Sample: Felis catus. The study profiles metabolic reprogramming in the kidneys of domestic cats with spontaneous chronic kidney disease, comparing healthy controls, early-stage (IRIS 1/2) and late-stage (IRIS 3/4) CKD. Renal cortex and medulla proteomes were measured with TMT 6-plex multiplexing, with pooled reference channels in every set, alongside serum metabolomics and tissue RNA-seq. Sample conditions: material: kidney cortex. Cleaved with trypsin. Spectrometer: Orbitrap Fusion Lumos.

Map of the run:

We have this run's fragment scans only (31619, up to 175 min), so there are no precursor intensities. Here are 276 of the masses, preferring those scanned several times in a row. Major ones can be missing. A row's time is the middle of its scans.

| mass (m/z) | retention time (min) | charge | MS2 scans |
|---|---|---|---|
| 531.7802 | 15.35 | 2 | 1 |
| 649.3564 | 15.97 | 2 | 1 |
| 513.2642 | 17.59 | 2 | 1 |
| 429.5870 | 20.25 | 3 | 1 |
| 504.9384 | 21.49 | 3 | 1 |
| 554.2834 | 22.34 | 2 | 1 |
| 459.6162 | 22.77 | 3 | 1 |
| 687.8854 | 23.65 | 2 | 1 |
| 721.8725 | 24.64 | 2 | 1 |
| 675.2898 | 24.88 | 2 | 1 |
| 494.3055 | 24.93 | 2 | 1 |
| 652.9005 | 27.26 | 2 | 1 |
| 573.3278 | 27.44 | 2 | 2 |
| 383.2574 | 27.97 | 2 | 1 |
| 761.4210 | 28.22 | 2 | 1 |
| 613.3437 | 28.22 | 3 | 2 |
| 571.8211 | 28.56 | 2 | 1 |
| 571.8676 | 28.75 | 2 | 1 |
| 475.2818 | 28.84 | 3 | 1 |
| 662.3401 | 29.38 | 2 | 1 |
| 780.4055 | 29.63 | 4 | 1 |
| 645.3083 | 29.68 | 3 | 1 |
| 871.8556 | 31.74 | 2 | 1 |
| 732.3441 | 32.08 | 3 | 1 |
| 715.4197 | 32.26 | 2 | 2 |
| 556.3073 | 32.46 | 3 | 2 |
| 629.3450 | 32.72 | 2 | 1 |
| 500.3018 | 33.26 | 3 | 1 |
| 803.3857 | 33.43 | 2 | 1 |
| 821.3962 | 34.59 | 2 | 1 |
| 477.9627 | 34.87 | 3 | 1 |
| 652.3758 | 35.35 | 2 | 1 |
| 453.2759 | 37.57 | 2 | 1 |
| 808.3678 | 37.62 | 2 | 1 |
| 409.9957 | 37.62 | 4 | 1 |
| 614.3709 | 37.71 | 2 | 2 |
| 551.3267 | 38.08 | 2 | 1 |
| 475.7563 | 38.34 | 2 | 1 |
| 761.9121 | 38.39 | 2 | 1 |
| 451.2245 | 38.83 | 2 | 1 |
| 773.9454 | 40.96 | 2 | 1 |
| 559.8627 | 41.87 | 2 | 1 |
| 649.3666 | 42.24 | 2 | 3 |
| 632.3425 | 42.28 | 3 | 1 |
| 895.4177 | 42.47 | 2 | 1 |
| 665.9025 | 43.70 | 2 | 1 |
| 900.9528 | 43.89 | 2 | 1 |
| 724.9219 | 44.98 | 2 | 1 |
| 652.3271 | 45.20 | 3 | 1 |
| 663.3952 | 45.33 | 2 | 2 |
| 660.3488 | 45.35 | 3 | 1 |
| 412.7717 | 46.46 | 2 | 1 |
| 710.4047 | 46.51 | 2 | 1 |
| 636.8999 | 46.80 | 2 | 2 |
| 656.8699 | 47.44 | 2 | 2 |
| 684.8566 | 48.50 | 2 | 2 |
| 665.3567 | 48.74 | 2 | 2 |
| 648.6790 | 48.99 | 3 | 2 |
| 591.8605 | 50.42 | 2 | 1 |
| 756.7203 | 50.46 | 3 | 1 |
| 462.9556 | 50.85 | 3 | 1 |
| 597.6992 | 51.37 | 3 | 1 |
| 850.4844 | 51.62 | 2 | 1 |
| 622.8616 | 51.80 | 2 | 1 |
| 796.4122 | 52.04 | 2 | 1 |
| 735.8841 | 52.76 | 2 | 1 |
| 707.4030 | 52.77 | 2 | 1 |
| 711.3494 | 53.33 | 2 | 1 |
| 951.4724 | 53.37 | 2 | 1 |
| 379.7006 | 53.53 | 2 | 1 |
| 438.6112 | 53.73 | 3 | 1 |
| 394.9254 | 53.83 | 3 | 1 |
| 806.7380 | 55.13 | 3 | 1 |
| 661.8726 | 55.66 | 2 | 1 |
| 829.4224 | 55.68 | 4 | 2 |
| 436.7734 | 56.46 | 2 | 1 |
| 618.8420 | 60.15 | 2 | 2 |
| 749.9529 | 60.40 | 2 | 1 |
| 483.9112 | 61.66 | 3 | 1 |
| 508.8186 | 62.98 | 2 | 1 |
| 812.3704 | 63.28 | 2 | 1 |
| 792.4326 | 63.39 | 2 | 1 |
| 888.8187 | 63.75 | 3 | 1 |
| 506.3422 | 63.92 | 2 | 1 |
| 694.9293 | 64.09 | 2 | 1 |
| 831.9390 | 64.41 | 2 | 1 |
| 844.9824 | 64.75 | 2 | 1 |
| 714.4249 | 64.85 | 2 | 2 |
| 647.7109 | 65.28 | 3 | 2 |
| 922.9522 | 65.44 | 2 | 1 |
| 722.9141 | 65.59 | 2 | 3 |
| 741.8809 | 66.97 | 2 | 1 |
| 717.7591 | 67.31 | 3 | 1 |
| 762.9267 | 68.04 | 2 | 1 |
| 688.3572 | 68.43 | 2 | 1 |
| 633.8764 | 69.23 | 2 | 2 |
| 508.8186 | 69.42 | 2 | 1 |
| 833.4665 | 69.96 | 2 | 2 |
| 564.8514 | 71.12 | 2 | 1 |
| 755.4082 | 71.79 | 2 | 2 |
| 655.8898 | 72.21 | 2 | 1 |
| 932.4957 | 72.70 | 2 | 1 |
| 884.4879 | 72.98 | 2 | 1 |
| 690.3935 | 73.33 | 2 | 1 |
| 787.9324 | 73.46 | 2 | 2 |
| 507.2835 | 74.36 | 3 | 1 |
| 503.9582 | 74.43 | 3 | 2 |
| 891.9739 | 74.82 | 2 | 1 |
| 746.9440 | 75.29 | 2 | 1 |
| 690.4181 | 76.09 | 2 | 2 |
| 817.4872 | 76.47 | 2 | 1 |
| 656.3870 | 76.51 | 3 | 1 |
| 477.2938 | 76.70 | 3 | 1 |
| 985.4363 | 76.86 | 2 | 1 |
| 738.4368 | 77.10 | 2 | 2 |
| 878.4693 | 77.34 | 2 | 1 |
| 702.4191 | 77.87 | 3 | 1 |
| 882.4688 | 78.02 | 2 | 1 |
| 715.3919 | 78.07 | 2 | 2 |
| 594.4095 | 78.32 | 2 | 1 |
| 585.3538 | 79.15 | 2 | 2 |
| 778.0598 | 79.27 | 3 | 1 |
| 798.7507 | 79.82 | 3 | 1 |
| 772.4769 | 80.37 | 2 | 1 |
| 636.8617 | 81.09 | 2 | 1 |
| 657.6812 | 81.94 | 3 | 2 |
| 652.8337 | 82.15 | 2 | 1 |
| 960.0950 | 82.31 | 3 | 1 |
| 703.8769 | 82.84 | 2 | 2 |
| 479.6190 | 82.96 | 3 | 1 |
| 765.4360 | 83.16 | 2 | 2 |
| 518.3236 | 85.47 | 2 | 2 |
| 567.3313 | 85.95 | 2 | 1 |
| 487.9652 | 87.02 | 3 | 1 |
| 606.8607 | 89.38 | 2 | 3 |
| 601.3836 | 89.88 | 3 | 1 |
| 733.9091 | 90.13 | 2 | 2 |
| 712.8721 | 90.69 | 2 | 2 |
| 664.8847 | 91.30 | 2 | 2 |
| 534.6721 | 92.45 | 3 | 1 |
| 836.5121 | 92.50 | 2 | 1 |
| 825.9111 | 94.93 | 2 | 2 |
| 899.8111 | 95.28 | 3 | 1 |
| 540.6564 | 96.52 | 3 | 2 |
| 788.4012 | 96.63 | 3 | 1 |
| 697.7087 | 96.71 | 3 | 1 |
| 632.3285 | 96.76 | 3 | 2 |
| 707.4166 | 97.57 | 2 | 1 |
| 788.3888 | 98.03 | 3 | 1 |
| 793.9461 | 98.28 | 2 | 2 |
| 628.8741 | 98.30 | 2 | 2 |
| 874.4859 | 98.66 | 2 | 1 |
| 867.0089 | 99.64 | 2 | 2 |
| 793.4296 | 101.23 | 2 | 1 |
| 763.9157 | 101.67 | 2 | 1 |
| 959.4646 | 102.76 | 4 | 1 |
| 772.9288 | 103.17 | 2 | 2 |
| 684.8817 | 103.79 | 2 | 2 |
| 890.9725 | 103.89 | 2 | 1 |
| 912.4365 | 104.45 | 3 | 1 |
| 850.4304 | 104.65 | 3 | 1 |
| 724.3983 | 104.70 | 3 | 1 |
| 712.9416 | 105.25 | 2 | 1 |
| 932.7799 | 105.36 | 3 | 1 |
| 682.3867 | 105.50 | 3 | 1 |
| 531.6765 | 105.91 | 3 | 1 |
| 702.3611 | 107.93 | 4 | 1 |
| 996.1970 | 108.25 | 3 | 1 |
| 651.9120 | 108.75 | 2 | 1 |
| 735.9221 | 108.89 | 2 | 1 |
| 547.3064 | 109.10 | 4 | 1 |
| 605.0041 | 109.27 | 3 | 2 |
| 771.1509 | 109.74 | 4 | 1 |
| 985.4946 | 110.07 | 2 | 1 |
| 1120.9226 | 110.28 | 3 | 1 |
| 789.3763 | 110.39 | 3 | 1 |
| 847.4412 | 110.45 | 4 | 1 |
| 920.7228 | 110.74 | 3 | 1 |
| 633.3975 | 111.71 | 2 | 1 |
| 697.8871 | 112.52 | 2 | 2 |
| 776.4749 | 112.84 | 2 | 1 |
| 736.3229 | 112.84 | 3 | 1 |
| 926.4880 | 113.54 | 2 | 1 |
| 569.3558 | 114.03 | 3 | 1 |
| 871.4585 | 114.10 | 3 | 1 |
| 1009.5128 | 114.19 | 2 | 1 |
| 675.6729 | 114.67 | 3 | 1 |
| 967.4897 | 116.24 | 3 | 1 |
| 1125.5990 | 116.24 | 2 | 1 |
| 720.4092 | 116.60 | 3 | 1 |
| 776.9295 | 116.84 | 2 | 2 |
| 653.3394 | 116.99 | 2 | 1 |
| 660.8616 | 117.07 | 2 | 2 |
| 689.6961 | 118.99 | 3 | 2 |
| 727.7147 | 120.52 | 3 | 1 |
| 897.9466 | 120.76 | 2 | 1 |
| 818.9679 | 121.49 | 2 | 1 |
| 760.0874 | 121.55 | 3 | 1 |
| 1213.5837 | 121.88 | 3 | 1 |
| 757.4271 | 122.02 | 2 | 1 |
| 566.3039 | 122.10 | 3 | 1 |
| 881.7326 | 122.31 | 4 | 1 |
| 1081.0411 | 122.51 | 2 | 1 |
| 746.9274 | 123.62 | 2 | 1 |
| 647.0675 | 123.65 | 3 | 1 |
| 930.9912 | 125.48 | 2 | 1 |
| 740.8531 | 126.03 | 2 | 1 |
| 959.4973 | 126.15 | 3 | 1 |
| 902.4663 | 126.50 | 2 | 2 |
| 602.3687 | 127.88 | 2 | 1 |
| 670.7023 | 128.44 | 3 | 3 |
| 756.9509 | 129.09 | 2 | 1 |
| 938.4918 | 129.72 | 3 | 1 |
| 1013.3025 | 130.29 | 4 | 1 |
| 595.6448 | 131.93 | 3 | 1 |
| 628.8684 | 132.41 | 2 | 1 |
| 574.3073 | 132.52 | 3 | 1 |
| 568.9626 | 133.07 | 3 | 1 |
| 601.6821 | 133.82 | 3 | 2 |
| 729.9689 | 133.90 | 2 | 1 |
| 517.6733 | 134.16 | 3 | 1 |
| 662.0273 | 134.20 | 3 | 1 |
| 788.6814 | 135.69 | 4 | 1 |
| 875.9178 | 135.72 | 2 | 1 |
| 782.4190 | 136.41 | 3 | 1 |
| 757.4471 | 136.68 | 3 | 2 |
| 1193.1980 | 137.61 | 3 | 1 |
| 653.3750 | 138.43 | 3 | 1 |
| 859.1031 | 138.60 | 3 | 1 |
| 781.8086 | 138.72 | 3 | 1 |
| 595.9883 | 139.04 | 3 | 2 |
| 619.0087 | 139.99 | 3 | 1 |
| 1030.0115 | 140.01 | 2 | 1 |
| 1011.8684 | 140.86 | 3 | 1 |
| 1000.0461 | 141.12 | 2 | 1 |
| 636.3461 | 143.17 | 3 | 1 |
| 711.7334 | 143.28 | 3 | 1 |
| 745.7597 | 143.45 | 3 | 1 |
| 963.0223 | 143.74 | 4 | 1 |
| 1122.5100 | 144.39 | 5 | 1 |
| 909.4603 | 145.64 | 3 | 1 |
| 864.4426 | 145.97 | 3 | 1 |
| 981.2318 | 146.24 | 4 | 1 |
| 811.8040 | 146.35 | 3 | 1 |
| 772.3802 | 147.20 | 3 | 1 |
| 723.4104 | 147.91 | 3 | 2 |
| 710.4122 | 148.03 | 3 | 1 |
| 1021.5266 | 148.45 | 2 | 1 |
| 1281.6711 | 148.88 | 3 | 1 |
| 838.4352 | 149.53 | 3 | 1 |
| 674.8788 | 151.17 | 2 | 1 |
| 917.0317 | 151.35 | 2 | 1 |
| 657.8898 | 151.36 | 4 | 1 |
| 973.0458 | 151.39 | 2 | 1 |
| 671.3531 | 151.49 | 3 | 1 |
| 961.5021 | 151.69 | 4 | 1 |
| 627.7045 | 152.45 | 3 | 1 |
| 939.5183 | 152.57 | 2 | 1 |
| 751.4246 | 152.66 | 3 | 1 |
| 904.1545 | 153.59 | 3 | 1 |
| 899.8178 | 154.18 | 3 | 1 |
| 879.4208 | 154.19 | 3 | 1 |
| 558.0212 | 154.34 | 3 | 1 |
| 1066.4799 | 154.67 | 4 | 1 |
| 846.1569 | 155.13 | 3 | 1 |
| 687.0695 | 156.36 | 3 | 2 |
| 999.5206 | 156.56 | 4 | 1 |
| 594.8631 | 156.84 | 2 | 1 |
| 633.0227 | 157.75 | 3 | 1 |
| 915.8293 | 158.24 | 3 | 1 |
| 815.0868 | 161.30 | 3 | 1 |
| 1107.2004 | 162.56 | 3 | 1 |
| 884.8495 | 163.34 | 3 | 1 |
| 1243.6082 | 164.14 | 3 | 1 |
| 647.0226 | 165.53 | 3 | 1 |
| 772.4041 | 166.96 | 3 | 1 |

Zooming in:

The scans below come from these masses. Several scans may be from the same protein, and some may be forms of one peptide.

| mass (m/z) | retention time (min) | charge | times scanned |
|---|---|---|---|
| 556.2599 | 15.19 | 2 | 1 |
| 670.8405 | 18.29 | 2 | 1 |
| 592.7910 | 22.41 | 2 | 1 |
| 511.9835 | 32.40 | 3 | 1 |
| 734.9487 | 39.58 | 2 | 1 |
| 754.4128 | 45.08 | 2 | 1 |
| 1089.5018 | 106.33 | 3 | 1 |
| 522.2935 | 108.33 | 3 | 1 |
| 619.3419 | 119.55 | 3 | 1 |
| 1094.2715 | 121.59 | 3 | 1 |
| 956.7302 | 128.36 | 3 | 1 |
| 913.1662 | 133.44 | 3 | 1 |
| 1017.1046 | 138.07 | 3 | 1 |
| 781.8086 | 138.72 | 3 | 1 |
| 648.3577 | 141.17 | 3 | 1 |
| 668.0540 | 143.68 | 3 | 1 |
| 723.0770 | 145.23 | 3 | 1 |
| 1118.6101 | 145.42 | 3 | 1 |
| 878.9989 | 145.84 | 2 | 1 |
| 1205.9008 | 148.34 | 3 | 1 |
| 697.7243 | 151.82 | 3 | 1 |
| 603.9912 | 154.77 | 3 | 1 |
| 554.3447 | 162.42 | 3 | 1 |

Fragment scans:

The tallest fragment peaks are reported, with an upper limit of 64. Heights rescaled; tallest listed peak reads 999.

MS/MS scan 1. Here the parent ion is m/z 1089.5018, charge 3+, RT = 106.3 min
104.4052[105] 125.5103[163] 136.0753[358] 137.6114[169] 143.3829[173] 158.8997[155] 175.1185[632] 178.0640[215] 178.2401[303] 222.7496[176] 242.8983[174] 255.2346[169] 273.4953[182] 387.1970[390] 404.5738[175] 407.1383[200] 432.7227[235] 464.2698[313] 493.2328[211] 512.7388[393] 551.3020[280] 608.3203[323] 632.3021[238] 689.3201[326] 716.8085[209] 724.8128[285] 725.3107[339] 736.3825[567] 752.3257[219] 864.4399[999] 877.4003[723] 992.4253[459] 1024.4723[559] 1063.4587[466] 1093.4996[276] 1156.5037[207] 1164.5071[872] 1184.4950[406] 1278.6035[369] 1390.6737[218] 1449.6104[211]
Interpreted peaks:
* 175.1185 = y1
* 387.1970 = y3
* 632.3021 = y6
* 689.3201 = y7
* 877.4003 = y9
* 992.4253 = y10
* 1063.4587 = y11
* 1164.5071 = y12
* 1390.6737 = y14
* 464.2698 = b2
* 551.3020 = b3
* 608.3203 = b4
* 736.3825 = b5
* 864.4399 = b6
* 1024.4723 = b7
* 1184.4950 = b8
* 1156.5037 = a8
* 136.0753 = imm. Y
Ranking:
1) [+229.1629]-YASGQQC[+57.0215]C[+57.0215]YTAAGTQLLTADSTGGSTPDR (prob. 99%)

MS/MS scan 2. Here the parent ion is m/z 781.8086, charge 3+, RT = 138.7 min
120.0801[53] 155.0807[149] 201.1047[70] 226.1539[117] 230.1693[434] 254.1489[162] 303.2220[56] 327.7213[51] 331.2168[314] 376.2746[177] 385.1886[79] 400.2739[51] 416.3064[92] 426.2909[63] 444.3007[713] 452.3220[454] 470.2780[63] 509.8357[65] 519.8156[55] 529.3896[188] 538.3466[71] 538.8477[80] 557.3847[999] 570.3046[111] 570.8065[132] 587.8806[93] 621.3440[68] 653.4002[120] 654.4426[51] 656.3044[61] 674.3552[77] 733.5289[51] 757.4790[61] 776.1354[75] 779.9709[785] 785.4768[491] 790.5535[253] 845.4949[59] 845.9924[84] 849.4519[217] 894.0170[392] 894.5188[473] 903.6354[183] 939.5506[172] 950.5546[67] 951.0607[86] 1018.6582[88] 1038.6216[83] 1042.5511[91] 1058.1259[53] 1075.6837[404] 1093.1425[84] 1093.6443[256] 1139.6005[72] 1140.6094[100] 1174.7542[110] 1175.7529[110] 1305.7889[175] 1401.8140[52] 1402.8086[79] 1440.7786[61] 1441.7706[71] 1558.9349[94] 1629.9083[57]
Interpreted peaks:
* 376.2746 = y1
* 733.5289 = y2
* 790.5535 = y3
* 903.6354 = y4
* 452.3220 = y4^2
* 1018.6582 = y5
* 509.8357 = y5^2
* 1075.6837 = y6
* 538.3466 = y6^2
* 1174.7542 = y7
* 587.8806 = y7^2
* 1305.7889 = y8
* 653.4002 = y8^2
* 1558.9349 = y11
* 779.9709 = y11^2
* 845.4949 = y12^2
* 894.0170 = y13^2
* 950.5546 = y14^2
* 331.2168 = b1
* 444.3007 = b2
* 557.3847 = b3
* 654.4426 = b4
* 785.4768 = b5
* 939.5506 = b7
* 1038.6216 = b8
* 1440.7786 = b12
* 426.2909 = b2-H2O
* 303.2220 = a1
* 416.3064 = a2
* 529.3896 = a3
* 757.4790 = a5
* 776.1354 = prec-NH3^3
* 155.0807 = int(PG)
* 254.1489 = int(PGV)
* 385.1886 = int(MPGV)
* 230.1693 = tag ion
* 538.8477 = y6^2 isotope
* 845.9924 = y12^2 isotope
* 894.5188 = y13^2 isotope
* 951.0607 = y14^2 isotope
* 1175.7529 = y7 isotope
* 1441.7706 = b12 isotope
Ranking:
1) [+229.1629]-TLLPMPGVMVGDIGK[+229.1629]K[+229.1629] (prob. 99%)

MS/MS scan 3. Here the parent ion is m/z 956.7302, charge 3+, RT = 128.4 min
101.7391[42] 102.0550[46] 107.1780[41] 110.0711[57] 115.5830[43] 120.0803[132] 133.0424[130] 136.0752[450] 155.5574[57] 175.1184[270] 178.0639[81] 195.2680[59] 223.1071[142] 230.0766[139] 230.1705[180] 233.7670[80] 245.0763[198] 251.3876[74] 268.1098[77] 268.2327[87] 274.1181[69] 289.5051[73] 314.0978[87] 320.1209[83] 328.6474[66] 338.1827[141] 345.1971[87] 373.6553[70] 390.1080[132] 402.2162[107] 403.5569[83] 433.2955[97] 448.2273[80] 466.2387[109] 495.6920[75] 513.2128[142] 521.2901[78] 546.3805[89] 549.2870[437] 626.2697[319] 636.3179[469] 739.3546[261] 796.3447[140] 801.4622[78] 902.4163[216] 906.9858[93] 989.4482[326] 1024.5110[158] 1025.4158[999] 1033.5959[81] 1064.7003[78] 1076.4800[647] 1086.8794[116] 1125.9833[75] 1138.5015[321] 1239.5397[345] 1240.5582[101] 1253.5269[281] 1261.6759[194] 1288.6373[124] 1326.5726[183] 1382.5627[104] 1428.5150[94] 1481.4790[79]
Interpreted peaks:
* 175.1184 = y1
* 338.1827 = y2
* 466.2387 = y3
* 626.2697 = y4
* 739.3546 = y5
* 902.4163 = y6
* 989.4482 = y7
* 1076.4800 = y8
* 1239.5397 = y9
* 1326.5726 = y10
* 345.1971 = b1
* 402.2162 = b2
* 549.2870 = b3
* 636.3179 = b4
* 796.3447 = b5
* 1025.4158 = b7
* 1138.5015 = b8
* 1253.5269 = b9
* 1382.5627 = b10
* 448.2273 = y3-H2O
* 521.2901 = a3
* 230.0766 = int(ND)
* 245.0763 = int(DE)
* 390.1080 = int(C[+57.0215]ND)
* 102.0550 = imm. E
* 120.0803 = imm. F
* 133.0424 = imm. C(cam)
* 136.0752 = imm. Y
* 230.1705 = tag ion
Ranking:
1) [+229.1629]-DGFSC[+57.0215]NDIDEC[+57.0215]SYSSYLC[+57.0215]QYR (prob. 99%)

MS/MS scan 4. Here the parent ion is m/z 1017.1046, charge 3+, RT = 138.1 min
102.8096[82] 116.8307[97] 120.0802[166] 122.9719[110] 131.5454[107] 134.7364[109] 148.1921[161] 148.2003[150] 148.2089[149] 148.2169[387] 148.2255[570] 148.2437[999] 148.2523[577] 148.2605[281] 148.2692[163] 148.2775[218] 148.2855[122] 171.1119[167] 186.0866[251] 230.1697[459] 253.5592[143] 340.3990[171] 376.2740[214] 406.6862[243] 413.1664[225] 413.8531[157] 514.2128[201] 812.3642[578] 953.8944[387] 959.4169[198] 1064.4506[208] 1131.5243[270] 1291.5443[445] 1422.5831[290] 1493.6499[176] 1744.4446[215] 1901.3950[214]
Interpreted peaks: no assignments
Ranking: no confident match

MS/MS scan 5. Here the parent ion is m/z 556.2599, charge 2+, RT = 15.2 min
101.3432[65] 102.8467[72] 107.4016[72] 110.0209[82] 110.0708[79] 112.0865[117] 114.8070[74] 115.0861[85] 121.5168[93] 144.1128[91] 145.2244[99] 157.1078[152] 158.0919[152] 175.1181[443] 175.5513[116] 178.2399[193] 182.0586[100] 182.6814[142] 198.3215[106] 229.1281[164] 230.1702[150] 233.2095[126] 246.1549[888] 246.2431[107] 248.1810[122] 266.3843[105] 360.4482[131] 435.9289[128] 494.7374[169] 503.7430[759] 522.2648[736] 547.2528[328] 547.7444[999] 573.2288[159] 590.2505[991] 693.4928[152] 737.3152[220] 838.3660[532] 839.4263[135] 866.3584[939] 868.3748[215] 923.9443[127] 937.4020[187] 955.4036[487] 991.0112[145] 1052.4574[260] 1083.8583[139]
Interpreted peaks:
* 175.1181 = y1
* 246.1549 = y2
* 522.2648 = y4
* 868.3748 = y8
* 955.4036 = y9
* 590.2505 = b6
* 737.3152 = b7
* 866.3584 = b8
* 937.4020 = b9
* 157.1078 = y1-H2O
* 158.0919 = y1-NH3
* 229.1281 = y2-NH3
* 573.2288 = b6-NH3
* 838.3660 = a8
* 547.2528 = prec-H2O^2
* 547.7444 = prec-NH3^2
* 112.0865 = imm. R-NH3
Ranking:
1) RSGSSDFEAR (prob. 99%)

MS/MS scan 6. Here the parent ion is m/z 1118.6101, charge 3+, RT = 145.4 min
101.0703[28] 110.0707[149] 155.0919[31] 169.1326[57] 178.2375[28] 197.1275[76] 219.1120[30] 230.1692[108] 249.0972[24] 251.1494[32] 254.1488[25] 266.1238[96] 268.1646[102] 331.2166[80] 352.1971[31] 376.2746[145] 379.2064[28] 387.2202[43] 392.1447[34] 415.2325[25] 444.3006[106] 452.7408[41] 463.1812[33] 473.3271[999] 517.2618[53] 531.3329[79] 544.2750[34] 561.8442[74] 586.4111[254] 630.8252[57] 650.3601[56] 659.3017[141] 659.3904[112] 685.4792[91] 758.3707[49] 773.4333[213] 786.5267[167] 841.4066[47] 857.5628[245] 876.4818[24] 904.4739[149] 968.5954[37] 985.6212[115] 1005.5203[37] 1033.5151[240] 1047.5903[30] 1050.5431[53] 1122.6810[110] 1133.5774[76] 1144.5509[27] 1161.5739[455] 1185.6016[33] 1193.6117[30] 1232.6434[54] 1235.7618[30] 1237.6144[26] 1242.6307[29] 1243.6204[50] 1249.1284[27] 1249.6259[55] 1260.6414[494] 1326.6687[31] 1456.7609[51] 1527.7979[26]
Interpreted peaks: no assignments
Ranking: no confident match

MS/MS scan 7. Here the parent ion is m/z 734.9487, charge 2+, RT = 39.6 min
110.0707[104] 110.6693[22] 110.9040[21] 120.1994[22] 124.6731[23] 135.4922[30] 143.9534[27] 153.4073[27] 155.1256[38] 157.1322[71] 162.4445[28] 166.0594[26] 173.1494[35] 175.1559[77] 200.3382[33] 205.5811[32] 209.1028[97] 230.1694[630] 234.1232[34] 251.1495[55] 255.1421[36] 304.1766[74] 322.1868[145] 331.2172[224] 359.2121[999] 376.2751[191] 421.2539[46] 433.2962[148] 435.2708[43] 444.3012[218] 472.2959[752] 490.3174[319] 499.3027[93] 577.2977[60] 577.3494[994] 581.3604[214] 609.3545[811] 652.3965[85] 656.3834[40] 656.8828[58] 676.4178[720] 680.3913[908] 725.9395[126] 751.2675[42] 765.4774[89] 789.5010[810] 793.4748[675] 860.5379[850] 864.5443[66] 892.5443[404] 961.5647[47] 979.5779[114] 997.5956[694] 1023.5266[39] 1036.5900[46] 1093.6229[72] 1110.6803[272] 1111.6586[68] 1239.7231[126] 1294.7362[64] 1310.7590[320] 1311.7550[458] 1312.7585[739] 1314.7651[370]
Interpreted peaks:
* 376.2751 = y1
* 433.2962 = y2
* 490.3174 = y3
* 577.3494 = y4
* 676.4178 = y5
* 789.5010 = y6
* 860.5379 = y7
* 997.5956 = y8
* 499.3027 = y8^2
* 1110.6803 = y9
* 359.2121 = b1
* 472.2959 = b2
* 609.3545 = b3
* 680.3913 = b4
* 793.4748 = b5
* 892.5443 = b6
* 979.5779 = b7
* 1036.5900 = b8
* 1093.6229 = b9
* 961.5647 = b7-H2O
* 331.2172 = a1
* 444.3012 = a2
* 581.3604 = a3
* 652.3965 = a4
* 765.4774 = a5
* 864.5443 = a6
* 725.9395 = prec-H2O^2
* 209.1028 = int(HA)
* 251.1495 = int(IH)
* 322.1868 = int(IHA)
* 421.2539 = int(HALV)
* 435.2708 = int(IHAL)
* 110.0707 = imm. H
* 230.1694 = tag ion
Ranking:
1) [+229.1629]-EIHALVSGGK[+229.1629] (prob. 99%)

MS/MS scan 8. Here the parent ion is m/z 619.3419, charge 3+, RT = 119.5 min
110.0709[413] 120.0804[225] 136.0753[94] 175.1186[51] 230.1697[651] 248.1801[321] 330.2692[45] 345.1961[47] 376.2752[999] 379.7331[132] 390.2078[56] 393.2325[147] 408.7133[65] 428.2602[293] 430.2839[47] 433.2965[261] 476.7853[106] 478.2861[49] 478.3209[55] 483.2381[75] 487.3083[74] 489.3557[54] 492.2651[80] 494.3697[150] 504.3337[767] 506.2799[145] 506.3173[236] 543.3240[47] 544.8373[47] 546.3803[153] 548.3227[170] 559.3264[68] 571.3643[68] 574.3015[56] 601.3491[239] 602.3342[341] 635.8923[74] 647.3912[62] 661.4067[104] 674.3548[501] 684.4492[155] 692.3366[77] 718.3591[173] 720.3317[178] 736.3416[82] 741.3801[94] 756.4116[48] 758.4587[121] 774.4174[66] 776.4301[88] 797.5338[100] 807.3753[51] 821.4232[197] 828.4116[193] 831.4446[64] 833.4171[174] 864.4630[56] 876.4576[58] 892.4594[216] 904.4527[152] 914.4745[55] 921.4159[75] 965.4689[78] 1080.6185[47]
Interpreted peaks:
* 376.2752 = y1
* 489.3557 = y2
* 546.3803 = y3
* 661.4067 = y4
* 758.4587 = y5
* 379.7331 = y5^2
* 428.2602 = y6^2
* 476.7853 = y7^2
* 720.3317 = b4
* 833.4171 = b5
* 904.4527 = b6
* 692.3366 = a4
* 876.4576 = a6
* 230.1697 = tag ion
Ranking:
1) [+229.1629]-SC[+57.0215]GWLAPPPN[+0.9840]GLK[+229.1629] (prob. 99%)

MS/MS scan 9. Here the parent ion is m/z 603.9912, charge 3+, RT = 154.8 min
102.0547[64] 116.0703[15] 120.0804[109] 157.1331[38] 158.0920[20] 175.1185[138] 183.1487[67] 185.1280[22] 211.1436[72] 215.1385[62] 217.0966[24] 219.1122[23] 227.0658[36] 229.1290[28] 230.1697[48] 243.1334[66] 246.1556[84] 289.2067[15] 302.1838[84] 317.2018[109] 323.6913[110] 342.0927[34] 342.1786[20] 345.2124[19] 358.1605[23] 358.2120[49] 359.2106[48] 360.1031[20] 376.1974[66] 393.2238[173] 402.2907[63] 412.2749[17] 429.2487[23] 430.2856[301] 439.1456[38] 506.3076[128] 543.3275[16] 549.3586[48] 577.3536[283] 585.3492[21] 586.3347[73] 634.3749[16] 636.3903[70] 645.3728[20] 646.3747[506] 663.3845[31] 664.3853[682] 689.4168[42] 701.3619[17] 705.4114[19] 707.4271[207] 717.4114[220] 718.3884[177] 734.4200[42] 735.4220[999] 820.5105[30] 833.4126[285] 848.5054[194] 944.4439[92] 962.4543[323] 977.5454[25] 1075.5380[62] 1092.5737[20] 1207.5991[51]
Interpreted peaks:
* 175.1185 = y1
* 246.1556 = y2
* 393.2238 = y3
* 506.3076 = y4
* 302.1838 = y5^2
* 718.3884 = y6
* 833.4126 = y7
* 962.4543 = y8
* 1075.5380 = y9
* 317.2018 = b1
* 430.2856 = b2
* 577.3536 = b3
* 664.3853 = b4
* 735.4220 = b5
* 848.5054 = b6
* 977.5454 = b7
* 1092.5737 = b8
* 1207.5991 = b9
* 158.0920 = y1-NH3
* 229.1290 = y2-NH3
* 376.1974 = y3-NH3
* 586.3347 = y5-NH3
* 701.3619 = y6-NH3
* 944.4439 = y8-H2O
* 412.2749 = b2-H2O
* 646.3747 = b4-H2O
* 717.4114 = b5-H2O
* 289.2067 = a1
* 402.2907 = a2
* 549.3586 = a3
* 636.3903 = a4
* 707.4271 = a5
* 820.5105 = a6
* 157.1331 = int(AL-CO)
* 183.1487 = int(PL-CO)
* 185.1280 = int(AL)
* 211.1436 = int(PL)
* 215.1385 = int(LE-CO)
* 219.1122 = int(FA)
* 243.1334 = int(LE)
* 342.0927 = int(EDD-H2O)
* 358.1605 = int(LED)
* 358.2120 = int(PLF)
* 360.1031 = int(EDD)
* 429.2487 = int(PLFA)
* 102.0547 = imm. E
* 120.0804 = imm. F
* 230.1697 = tag ion
Ranking:
1) [+229.1629]-SIFSALEDDPLFAR (prob. 99%)

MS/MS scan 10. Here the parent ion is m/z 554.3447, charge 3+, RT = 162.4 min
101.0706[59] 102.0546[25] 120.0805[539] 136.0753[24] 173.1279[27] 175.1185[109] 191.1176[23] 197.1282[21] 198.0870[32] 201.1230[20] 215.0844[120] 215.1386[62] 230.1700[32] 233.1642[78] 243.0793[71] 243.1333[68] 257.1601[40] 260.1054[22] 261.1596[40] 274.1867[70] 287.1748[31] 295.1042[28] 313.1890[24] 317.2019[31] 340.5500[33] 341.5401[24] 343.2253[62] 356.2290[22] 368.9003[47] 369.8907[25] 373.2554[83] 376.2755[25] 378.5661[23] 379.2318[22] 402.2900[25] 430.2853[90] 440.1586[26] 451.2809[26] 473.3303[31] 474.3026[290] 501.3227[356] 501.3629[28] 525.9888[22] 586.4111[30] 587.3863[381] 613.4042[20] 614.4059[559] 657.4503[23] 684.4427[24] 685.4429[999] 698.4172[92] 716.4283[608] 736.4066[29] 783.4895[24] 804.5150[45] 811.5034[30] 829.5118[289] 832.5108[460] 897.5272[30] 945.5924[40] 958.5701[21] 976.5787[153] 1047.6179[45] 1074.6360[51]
Interpreted peaks:
* 175.1185 = y1
* 274.1867 = y2
* 373.2554 = y3
* 474.3026 = y4
* 587.3863 = y5
* 716.4283 = y6
* 829.5118 = y7
* 976.5787 = y8
* 1047.6179 = y9
* 317.2019 = b1
* 430.2853 = b2
* 501.3227 = b3
* 614.4059 = b4
* 685.4429 = b5
* 832.5108 = b6
* 945.5924 = b7
* 1074.6360 = b8
* 257.1601 = y2-NH3
* 356.2290 = y3-NH3
* 698.4172 = y6-H2O
* 811.5034 = y7-H2O
* 958.5701 = y8-H2O
* 402.2900 = a2
* 473.3303 = a3
* 586.4111 = a4
* 657.4503 = a5
* 804.5150 = a6
* 173.1279 = int(TV-CO)
* 197.1282 = int(LT-H2O)
* 201.1230 = int(TV)
* 215.1386 = int(LT)
* 233.1642 = int(FL-CO)
* 243.1333 = int(LE)
* 261.1596 = int(FL)
* 102.0546 = imm. E
* 120.0805 = imm. F
* 230.1700 = tag ion
Ranking:
1) [+229.1629]-SLALAFLELTVVR (prob. 99%)

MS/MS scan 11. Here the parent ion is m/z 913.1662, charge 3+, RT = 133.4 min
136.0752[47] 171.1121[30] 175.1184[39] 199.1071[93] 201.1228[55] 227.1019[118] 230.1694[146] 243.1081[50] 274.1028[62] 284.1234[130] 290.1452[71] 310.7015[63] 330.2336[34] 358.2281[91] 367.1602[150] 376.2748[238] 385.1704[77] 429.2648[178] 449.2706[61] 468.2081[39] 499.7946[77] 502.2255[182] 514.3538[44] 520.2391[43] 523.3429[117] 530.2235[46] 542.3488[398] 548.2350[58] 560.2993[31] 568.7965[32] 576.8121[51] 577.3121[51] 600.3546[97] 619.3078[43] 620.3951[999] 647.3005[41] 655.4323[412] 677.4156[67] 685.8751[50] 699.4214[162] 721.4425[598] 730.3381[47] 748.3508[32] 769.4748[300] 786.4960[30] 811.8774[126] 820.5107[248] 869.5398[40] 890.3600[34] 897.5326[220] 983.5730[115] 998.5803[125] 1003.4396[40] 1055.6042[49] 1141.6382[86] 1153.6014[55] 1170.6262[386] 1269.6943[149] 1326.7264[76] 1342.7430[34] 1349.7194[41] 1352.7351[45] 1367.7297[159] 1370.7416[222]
Interpreted peaks:
* 376.2748 = y1
* 523.3429 = y2
* 620.3951 = y3
* 310.7015 = y3^2
* 721.4425 = y4
* 820.5107 = y5
* 983.5730 = y6
* 1141.6382 = y8
* 1367.7297 = y10
* 358.2281 = b1
* 429.2648 = b2
* 542.3488 = b3
* 655.4323 = b4
* 769.4748 = b5
* 897.5326 = b6
* 998.5803 = b7
* 1055.6042 = b8
* 1170.6262 = b9
* 1269.6943 = b10
* 1370.7416 = b11
* 1349.7194 = y10-H2O
* 1153.6014 = b9-NH3
* 1352.7351 = b11-H2O
* 330.2336 = a1
* 514.3538 = a3
* 869.5398 = a6
* 1342.7430 = a11
* 171.1121 = int(TP-CO)
* 199.1071 = int(TP)
* 201.1228 = int(VT)
* 227.1019 = int(PE)
* 243.1081 = int(NQ)
* 274.1028 = int(TGD)
* 284.1234 = int(PEG)
* 385.1704 = int(TPEG)
* 548.2350 = int(PEGTY)
* 647.3005 = int(PEGTYV)
* 136.0752 = imm. Y
* 230.1694 = tag ion
Ranking:
1) [+229.1629]-QALLNQTGDVTPEGTYVTPFK[+229.1629] (prob. 99%)
Another precursor seems to contribute: [+229.1629]-LQEVPHEGPMC[+57.0215]DLLWSDPDDR, 3+, precursor 913.43. Ions: y1 175.1184, y2 290.1452, y4 502.2255, b3 600.3546, b4 699.4214, y7 890.3600, y8 1003.4396

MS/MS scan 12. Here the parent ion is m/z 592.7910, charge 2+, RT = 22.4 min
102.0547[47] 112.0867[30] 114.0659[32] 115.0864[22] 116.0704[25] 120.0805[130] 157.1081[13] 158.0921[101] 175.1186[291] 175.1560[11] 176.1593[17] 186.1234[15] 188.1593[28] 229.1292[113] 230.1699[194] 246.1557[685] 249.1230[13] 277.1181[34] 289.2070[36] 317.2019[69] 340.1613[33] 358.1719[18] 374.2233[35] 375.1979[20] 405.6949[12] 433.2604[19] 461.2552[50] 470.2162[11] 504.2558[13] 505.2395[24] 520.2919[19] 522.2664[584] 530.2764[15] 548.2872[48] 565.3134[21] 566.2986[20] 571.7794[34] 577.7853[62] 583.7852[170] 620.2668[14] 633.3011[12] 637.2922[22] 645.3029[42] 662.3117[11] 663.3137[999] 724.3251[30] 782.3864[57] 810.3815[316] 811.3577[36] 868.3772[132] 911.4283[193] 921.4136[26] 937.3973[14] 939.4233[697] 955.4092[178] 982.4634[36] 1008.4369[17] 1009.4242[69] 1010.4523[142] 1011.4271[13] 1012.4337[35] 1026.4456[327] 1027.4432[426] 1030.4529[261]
Against scan 5, the neutral mass is about 73.06 Da heavier. The peaks in common include scan 5's y1, y2, y4 and y8. Shifted by that mass: scan 5's b6 to 663.3137 (b5 here), b7 to 810.3815 (b6 here), b8 to 939.4233 (b7 here), b9 to 1010.4523 (b8 here).
Interpreted peaks:
* 175.1186 = y1
* 246.1557 = y2
* 375.1979 = y3
* 522.2664 = y4
* 637.2922 = y5
* 724.3251 = y6
* 811.3577 = y7
* 868.3772 = y8
* 317.2019 = b1
* 374.2233 = b2
* 461.2552 = b3
* 548.2872 = b4
* 663.3137 = b5
* 810.3815 = b6
* 939.4233 = b7
* 1010.4523 = b8
* 157.1081 = y1-H2O
* 158.0921 = y1-NH3
* 229.1292 = y2-NH3
* 358.1719 = y3-NH3
* 504.2558 = y4-H2O
* 505.2395 = y4-NH3
* 620.2668 = y5-NH3
* 530.2764 = b4-H2O
* 645.3029 = b5-H2O
* 921.4136 = b7-H2O
* 289.2070 = a1
* 433.2604 = a3
* 520.2919 = a4
* 782.3864 = a6
* 911.4283 = a7
* 982.4634 = a8
* 583.7852 = prec-H2O^2
* 249.1230 = int(FE-CO)
* 277.1181 = int(FE)
* 102.0547 = imm. E
* 112.0867 = imm. R-NH3
* 120.0805 = imm. F
* 230.1699 = tag ion
Ranking:
1) [+229.1629]-SGSSDFEAR (prob. 99%)

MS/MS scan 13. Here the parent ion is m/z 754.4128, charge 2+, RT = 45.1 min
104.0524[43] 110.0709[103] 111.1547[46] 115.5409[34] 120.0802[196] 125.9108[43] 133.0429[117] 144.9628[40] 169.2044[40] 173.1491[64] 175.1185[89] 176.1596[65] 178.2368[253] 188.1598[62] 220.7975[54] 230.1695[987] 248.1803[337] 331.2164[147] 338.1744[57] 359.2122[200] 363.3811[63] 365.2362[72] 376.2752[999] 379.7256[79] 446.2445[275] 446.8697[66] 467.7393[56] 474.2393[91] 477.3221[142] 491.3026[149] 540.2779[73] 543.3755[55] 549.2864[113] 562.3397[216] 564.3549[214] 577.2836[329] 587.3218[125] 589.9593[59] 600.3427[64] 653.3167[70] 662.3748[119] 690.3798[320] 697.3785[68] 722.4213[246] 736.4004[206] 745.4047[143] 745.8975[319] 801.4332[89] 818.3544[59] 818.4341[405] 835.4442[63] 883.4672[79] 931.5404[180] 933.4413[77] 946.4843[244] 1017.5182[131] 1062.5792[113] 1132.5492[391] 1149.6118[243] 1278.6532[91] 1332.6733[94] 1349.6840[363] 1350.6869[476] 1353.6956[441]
Interpreted peaks:
* 376.2752 = y1
* 491.3026 = y2
* 562.3397 = y3
* 931.5404 = y6
* 1062.5792 = y7
* 1149.6118 = y8
* 359.2122 = b1
* 446.2445 = b2
* 577.2836 = b3
* 818.4341 = b5
* 946.4843 = b6
* 1017.5182 = b7
* 1132.5492 = b8
* 801.4332 = y5-NH3
* 331.2164 = a1
* 549.2864 = a3
* 745.4047 = prec-H2O^2
* 745.8975 = prec-NH3^2
* 104.0524 = imm. M
* 230.1695 = tag ion
Ranking:
1) [+229.1629]-ESMLQQADK[+229.1629] (prob. 99%)

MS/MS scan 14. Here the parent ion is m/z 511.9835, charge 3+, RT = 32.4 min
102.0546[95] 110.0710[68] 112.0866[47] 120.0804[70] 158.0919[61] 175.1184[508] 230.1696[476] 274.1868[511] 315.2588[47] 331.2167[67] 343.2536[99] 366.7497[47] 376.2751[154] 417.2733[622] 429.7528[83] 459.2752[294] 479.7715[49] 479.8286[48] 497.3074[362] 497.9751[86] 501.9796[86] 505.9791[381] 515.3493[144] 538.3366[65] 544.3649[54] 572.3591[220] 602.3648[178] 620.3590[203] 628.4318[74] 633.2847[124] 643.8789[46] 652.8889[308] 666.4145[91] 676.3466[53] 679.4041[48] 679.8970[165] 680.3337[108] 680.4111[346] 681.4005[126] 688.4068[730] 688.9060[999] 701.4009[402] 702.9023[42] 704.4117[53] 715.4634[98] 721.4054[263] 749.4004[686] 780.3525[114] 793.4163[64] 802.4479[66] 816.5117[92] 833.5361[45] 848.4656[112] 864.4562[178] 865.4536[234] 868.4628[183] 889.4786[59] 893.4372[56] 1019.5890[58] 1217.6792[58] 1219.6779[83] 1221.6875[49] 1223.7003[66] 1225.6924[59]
Interpreted peaks:
* 175.1184 = y1
* 366.7497 = y4^2
* 833.5361 = y5
* 417.2733 = y5^2
* 538.3366 = y7^2
* 602.3648 = y8^2
* 331.2167 = b1
* 459.2752 = b2
* 572.3591 = b3
* 701.4009 = b4
* 802.4479 = b5
* 889.4786 = b6
* 680.4111 = b8^2
* 158.0919 = y1-NH3
* 515.3493 = y2-NH3
* 628.4318 = y3-NH3
* 715.4634 = y4-NH3
* 816.5117 = y5-NH3
* 544.3649 = a3
* 505.9791 = prec-H2O^3
* 102.0546 = imm. E
* 112.0866 = imm. R-NH3
* 230.1696 = tag ion
Ranking:
1) [+229.1629]-TQLETSLK[+229.1629]R (prob. 99%)

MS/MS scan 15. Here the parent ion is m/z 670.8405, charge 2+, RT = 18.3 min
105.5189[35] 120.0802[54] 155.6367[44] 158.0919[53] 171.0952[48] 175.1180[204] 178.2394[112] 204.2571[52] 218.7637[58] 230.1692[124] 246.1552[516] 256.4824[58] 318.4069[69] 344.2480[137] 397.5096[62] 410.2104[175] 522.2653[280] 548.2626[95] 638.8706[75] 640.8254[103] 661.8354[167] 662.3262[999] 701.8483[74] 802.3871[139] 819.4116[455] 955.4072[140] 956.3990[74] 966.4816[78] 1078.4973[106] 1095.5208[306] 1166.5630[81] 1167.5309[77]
Relative to scan 5, this peptide measures about 229.16 Da heavier. Shared peaks include scan 5's y1, y2, y4 and y9. Shifted by that mass: that scan's b6 to 819.4116, b7 to 966.4816, b8 to 1095.5208, b9 to 1166.5630.
Interpreted peaks:
* 175.1180 = y1
* 246.1552 = y2
* 522.2653 = y4
* 955.4072 = y9
* 819.4116 = b6
* 410.2104 = b6^2
* 966.4816 = b7
* 1095.5208 = b8
* 548.2626 = b8^2
* 1166.5630 = b9
* 158.0919 = y1-NH3
* 802.3871 = b6-NH3
* 1078.4973 = b8-NH3
* 661.8354 = prec-H2O^2
* 662.3262 = prec-NH3^2
* 120.0802 = imm. F
* 230.1692 = tag ion
Ranking:
1) [+229.1629]-RSGSSDFEAR (prob. 98%)

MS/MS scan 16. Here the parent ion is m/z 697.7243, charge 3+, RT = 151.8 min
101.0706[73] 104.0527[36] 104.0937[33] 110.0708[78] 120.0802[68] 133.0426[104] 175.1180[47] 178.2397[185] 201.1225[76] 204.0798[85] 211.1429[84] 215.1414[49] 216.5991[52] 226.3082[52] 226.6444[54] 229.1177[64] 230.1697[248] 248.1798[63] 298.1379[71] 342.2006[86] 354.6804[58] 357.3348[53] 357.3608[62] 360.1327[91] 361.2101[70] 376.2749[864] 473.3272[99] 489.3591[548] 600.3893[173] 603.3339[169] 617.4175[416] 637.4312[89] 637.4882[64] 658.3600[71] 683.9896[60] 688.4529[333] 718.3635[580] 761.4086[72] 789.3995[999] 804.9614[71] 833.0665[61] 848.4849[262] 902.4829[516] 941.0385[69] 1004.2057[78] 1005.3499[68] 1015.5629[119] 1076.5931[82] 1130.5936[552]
Interpreted peaks:
* 376.2749 = y1
* 489.3591 = y2
* 617.4175 = y3
* 688.4529 = y4
* 848.4849 = y5
* 1076.5931 = y7
* 361.2101 = b1
* 603.3339 = b3
* 718.3635 = b4
* 789.3995 = b5
* 902.4829 = b6
* 1015.5629 = b7
* 1130.5936 = b8
* 600.3893 = y3-NH3
* 761.4086 = a5
* 201.1225 = int(LD-CO)
* 229.1177 = int(LD)
* 342.2006 = int(ILD)
* 360.1327 = int(C[+57.0215]AQ)
* 101.0706 = imm. Q
* 104.0527 = imm. M
* 133.0426 = imm. C(cam)
* 230.1697 = tag ion
Ranking:
1) [+229.1629]-MIEN[+0.9840]AILDLC[+57.0215]AQLK[+229.1629] (prob. 99%)

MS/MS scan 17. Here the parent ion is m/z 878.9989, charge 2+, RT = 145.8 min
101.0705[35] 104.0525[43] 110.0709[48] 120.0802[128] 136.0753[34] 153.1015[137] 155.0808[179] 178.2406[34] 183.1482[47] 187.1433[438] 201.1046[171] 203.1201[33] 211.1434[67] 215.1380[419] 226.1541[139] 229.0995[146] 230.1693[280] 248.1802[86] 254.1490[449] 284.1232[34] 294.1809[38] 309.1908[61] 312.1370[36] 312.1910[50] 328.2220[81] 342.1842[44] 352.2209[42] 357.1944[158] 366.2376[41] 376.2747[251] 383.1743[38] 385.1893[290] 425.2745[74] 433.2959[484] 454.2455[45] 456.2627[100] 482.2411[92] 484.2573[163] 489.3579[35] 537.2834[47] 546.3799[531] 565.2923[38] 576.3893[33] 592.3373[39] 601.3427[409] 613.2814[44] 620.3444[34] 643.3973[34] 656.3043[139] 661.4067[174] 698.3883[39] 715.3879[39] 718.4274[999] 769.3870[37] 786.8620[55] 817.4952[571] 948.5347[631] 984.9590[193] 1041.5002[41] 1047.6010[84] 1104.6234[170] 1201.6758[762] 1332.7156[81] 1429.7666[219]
Interpreted peaks:
* 376.2747 = y1
* 433.2959 = y2
* 546.3799 = y3
* 661.4067 = y4
* 718.4274 = y5
* 817.4952 = y6
* 948.5347 = y7
* 1047.6010 = y8
* 1104.6234 = y9
* 1201.6758 = y10
* 601.3427 = y10^2
* 1332.7156 = y11
* 1429.7666 = y12
* 715.3879 = y12^2
* 215.1380 = b2
* 328.2220 = b3
* 425.2745 = b4
* 643.3973 = y4-H2O
* 592.3373 = y10-H2O^2
* 187.1433 = a2
* 155.0808 = int(PG)
* 183.1482 = int(LP-CO)
* 201.1046 = int(PM-CO)
* 211.1434 = int(LP)
* 229.0995 = int(PM)
* 254.1490 = int(PGV)
* 342.1842 = int(LPM)
* 383.1743 = int(PMPG)
* 385.1893 = int(MPGV)
* 482.2411 = int(PMPGV)
* 484.2573 = int(PGVMV)
* 613.2814 = int(PMPGVM)
* 104.0525 = imm. M
* 230.1693 = tag ion
Ranking:
1) TLLPMPGVMVGDIGK[+229.1629] (prob. 99%)

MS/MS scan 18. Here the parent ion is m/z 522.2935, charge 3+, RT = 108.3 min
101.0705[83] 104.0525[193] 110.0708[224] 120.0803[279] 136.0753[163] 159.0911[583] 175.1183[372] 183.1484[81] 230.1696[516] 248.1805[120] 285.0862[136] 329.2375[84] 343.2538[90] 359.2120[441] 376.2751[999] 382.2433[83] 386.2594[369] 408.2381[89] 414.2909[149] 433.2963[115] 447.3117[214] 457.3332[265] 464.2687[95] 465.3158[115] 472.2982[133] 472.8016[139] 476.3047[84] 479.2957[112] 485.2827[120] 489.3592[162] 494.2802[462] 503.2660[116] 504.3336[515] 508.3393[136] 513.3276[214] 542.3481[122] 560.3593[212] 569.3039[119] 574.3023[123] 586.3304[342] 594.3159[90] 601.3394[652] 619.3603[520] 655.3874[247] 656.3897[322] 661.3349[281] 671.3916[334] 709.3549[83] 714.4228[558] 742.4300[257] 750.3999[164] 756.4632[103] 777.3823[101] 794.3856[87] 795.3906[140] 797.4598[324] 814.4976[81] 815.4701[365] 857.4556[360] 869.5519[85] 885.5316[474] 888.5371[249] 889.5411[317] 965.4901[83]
Interpreted peaks:
* 376.2751 = y1
* 447.3117 = y2
* 504.3336 = y3
* 619.3603 = y4
* 750.3999 = y5
* 343.2538 = b1
* 472.2982 = b2
* 601.3394 = b3
* 714.4228 = b4
* 815.4701 = b5
* 797.4598 = b5-H2O
* 104.0525 = imm. M
* 230.1696 = tag ion
Ranking:
1) [+229.1629]-LEELTMDGAK[+229.1629] (prob. 99%)

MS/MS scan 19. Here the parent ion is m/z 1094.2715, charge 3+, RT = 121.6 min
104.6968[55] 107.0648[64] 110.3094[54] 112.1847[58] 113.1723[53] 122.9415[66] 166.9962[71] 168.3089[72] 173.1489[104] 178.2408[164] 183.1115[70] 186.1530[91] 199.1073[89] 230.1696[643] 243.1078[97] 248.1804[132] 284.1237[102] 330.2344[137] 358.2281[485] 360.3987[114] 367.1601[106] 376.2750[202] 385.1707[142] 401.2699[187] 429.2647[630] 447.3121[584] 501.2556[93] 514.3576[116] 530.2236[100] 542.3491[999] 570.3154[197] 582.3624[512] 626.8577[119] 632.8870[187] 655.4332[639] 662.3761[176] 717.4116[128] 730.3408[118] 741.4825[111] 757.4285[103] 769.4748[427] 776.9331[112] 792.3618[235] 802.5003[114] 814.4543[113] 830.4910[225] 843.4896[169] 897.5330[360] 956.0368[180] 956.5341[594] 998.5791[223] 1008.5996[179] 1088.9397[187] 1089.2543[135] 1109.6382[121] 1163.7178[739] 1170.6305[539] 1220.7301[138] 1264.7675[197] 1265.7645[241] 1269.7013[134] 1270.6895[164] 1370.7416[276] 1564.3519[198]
Compared with scan 11, this peptide measures about 543.32 Da heavier. Shared peaks include scan 11's b4, b5, b6, b7, b9, b10, b11 and y1. Shifted by that mass, divided by the ion's charge: scan 11's y3 to 1163.7178 (y6 here), y3^2 to 582.3624 (y6^2 here), y4 to 1264.7675 (y7 here).
Interpreted peaks:
* 376.2750 = y1
* 447.3121 = y2
* 1163.7178 = y6
* 582.3624 = y6^2
* 1264.7675 = y7
* 632.8870 = y7^2
* 956.0368 = y13^2
* 358.2281 = b1
* 429.2647 = b2
* 542.3491 = b3
* 655.4332 = b4
* 769.4748 = b5
* 897.5330 = b6
* 998.5791 = b7
* 1170.6305 = b9
* 1269.7013 = b10
* 1370.7416 = b11
* 330.2344 = a1
* 401.2699 = a2
* 514.3576 = a3
* 741.4825 = a5
* 199.1073 = int(TP)
* 243.1078 = int(NQ)
* 284.1237 = int(PEG)
* 385.1707 = int(TPEG)
* 717.4116 = int(PFK[+229.1629]D)
* 230.1696 = tag ion
* 1265.7645 = y7 isotope
Ranking:
1) [+229.1629]-QALLNQTGDVTPEGTYVTPFK[+229.1629]DAK[+229.1629] (prob. 99%)

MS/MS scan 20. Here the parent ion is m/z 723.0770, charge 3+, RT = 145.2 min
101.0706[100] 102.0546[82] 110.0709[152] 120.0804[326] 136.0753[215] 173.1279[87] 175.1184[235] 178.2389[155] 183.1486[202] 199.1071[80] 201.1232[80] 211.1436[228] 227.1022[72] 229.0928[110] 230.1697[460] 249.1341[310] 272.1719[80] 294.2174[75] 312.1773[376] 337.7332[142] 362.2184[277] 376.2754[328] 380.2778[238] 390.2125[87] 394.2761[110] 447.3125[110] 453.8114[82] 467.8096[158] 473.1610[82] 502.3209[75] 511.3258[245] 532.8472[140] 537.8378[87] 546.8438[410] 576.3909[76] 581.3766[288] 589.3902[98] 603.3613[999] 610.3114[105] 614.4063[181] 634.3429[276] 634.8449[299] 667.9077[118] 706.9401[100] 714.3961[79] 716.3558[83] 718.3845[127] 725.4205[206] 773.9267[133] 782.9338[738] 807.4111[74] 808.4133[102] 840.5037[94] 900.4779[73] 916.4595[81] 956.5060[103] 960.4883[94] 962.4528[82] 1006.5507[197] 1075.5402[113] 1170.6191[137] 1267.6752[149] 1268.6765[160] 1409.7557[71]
Compared with scan 9, this peptide measures about 357.26 Da heavier. The peaks in common include scan 9's y1, y6, y8 and y9.
Interpreted peaks:
* 175.1184 = y1
* 603.3613 = y5
* 718.3845 = y6
* 962.4528 = y8
* 1075.5402 = y9
* 294.2174 = b1^2
* 337.7332 = b2^2
* 394.2761 = b3^2
* 467.8096 = b4^2
* 511.3258 = b5^2
* 546.8438 = b6^2
* 667.9077 = b8^2
* 725.4205 = b9^2
* 782.9338 = b10^2
* 502.3209 = b5-H2O^2
* 537.8378 = b6-H2O^2
* 773.9267 = b10-H2O^2
* 102.0546 = imm. E
* 120.0804 = imm. F
* 230.1697 = tag ion
Ranking:
1) [+229.1629]-K[+229.1629]SIFSALEDDPLFAR (prob. 99%)

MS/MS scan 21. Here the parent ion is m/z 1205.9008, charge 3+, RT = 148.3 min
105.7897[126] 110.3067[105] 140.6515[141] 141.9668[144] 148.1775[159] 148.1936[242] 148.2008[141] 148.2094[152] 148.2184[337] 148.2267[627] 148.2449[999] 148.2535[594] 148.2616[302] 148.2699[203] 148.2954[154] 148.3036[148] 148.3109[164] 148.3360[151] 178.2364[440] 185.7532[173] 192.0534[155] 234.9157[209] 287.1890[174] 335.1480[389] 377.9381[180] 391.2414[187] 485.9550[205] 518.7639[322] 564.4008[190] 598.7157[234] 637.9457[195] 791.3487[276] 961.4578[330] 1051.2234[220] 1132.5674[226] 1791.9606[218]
Interpreted peaks:
* 335.1480 = y2
* 791.3487 = y8
* 961.4578 = y10
* 287.1890 = b1
* 518.7639 = b8-H2O^2
Ranking:
1) [+229.1629]-GHTELDTAFM[+15.9949]YSDGQSESILGGLGLGLGGGDC[+57.0215]R (prob. 60%)
2) other (prob. 40%)

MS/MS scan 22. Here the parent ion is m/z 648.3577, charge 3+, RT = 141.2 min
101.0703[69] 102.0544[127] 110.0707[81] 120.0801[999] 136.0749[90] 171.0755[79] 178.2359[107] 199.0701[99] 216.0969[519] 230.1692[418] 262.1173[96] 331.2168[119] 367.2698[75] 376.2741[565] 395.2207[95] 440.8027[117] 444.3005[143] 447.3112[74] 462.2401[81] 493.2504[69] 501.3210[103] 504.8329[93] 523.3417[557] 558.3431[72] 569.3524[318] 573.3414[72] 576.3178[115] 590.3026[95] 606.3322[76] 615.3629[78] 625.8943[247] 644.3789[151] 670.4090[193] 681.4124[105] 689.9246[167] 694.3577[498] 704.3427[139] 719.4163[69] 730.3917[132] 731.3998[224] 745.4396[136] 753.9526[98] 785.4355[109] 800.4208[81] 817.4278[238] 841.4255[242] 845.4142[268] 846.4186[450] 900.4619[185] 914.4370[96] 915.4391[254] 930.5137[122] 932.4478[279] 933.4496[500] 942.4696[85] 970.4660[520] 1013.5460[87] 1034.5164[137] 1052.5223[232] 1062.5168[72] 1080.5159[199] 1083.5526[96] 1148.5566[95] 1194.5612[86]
Interpreted peaks: no assignments
Ranking: no confident match

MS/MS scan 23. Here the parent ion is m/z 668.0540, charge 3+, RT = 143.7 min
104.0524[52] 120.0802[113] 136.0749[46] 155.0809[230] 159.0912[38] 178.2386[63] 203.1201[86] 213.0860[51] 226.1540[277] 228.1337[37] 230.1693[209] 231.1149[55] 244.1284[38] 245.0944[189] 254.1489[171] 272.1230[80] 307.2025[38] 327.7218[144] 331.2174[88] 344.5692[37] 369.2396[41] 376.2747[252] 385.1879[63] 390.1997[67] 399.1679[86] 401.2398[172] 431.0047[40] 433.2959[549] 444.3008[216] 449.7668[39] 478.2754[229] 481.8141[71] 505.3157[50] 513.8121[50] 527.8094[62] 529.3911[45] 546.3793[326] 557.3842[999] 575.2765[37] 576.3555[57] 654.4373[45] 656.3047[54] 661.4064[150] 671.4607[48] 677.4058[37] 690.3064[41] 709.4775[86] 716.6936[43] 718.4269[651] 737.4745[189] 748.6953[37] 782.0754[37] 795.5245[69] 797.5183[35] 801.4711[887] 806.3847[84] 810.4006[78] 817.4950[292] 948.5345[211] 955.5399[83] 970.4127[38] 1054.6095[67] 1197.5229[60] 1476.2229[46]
Against scan 17, this peptide measures about 245.16 Da heavier. Shared peaks include that scan's y1, y2, y3, y4, y5, y6 and y7.
Interpreted peaks:
* 376.2747 = y1
* 433.2959 = y2
* 546.3793 = y3
* 661.4064 = y4
* 718.4269 = y5
* 817.4950 = y6
* 948.5345 = y7
* 331.2174 = b1
* 444.3008 = b2
* 557.3842 = b3
* 654.4373 = b4
* 801.4711 = b5
* 955.5399 = b7
* 1054.6095 = b8
* 737.4745 = b5-CH4SO
* 529.3911 = a3
* 155.0809 = int(PG)
* 203.1201 = int(VM-CO)
* 231.1149 = int(VM)
* 245.0944 = int(PM[+15.9949])
* 254.1489 = int(PGV)
* 272.1230 = int(VGD)
* 385.1879 = int(PGVM)
* 399.1679 = int(PM[+15.9949]PG)
* 104.0524 = imm. M
* 230.1693 = tag ion
Ranking:
1) [+229.1629]-TLLPM[+15.9949]PGVMVGDIGK[+229.1629] (prob. 99%)

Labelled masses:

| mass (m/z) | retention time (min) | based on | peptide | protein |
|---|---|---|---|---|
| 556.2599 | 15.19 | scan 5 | RSGSSDFEAR | ACOX3 |
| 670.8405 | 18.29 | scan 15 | [+229.1629]-RSGSSDFEAR | ACOX3 |
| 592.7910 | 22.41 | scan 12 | [+229.1629]-SGSSDFEAR | ACOX3 |
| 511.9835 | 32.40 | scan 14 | [+229.1629]-TQLETSLK[+229.1629]R | NADP-dependent oxidoreductase domain-containing protein (A0ABI7ZPU9) |
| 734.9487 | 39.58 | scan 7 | [+229.1629]-EIHALVSGGK[+229.1629] | ACOX3 |
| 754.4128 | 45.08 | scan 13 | [+229.1629]-ESMLQQADK[+229.1629] | PLS3 |
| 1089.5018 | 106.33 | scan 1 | [+229.1629]-YASGQQC[+57.0215]C[+57.0215]YTAAGTQLLTADSTGGSTPDR | SUSD2 |
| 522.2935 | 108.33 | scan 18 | [+229.1629]-LEELTMDGAK[+229.1629] | NOP56 |
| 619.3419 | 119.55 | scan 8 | [+229.1629]-SC[+57.0215]GWLAPPPN[+0.9840]GLK[+229.1629] | SUSD2 |
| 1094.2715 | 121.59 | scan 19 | [+229.1629]-QALLNQTGDVTPEGTYVTPFK[+229.1629]DAK[+229.1629] | ACOX3 |
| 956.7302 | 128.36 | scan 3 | [+229.1629]-DGFSC[+57.0215]NDIDEC[+57.0215]SYSSYLC[+57.0215]QYR | EFEMP2 |
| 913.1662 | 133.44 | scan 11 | [+229.1629]-QALLNQTGDVTPEGTYVTPFK[+229.1629] | ACOX3 |
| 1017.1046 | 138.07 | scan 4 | no label | - |
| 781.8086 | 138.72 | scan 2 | [+229.1629]-TLLPMPGVMVGDIGK[+229.1629]K[+229.1629] | ACOX3 |
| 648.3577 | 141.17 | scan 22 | no label | - |
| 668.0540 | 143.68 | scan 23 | [+229.1629]-TLLPM[+15.9949]PGVMVGDIGK[+229.1629] | ACOX3 |
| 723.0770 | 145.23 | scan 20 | [+229.1629]-K[+229.1629]SIFSALEDDPLFAR | ACOX3 |
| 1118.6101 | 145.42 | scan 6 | no label | - |
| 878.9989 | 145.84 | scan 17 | TLLPMPGVMVGDIGK[+229.1629] | ACOX3 |
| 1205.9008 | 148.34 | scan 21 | [+229.1629]-GHTELDTAFM[+15.9949]YSDGQSESILGGLGLGLGGGDC[+57.0215]R (uncertain) | NADP-dependent oxidoreductase domain-containing protein (A0ABI7ZPU9), if the peptide is right |
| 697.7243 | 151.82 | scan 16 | [+229.1629]-MIEN[+0.9840]AILDLC[+57.0215]AQLK[+229.1629] | ACOX3 |
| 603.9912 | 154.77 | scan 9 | [+229.1629]-SIFSALEDDPLFAR | ACOX3 |
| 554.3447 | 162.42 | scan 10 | [+229.1629]-SLALAFLELTVVR | ACOX3 |

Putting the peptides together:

- Scans 1 and 8: 2 peptides of Sushi domain containing 2 (SUSD2, A0ABI7ZJR8). These scans cover residues 361-389 and 725-737 of its 823 residues.
- Scans 2, 5, 7, 9, 10, 11, 12, 15, 16, 17, 19, 20 and 23: 11 peptides of Acyl-coenzyme A oxidase (ACOX3, A0ABI7Z2U2). These scans cover residues 49-63, 235-250, 271-294, 399-408, 538-547, 557-569 and 621-634 of its 700 residues.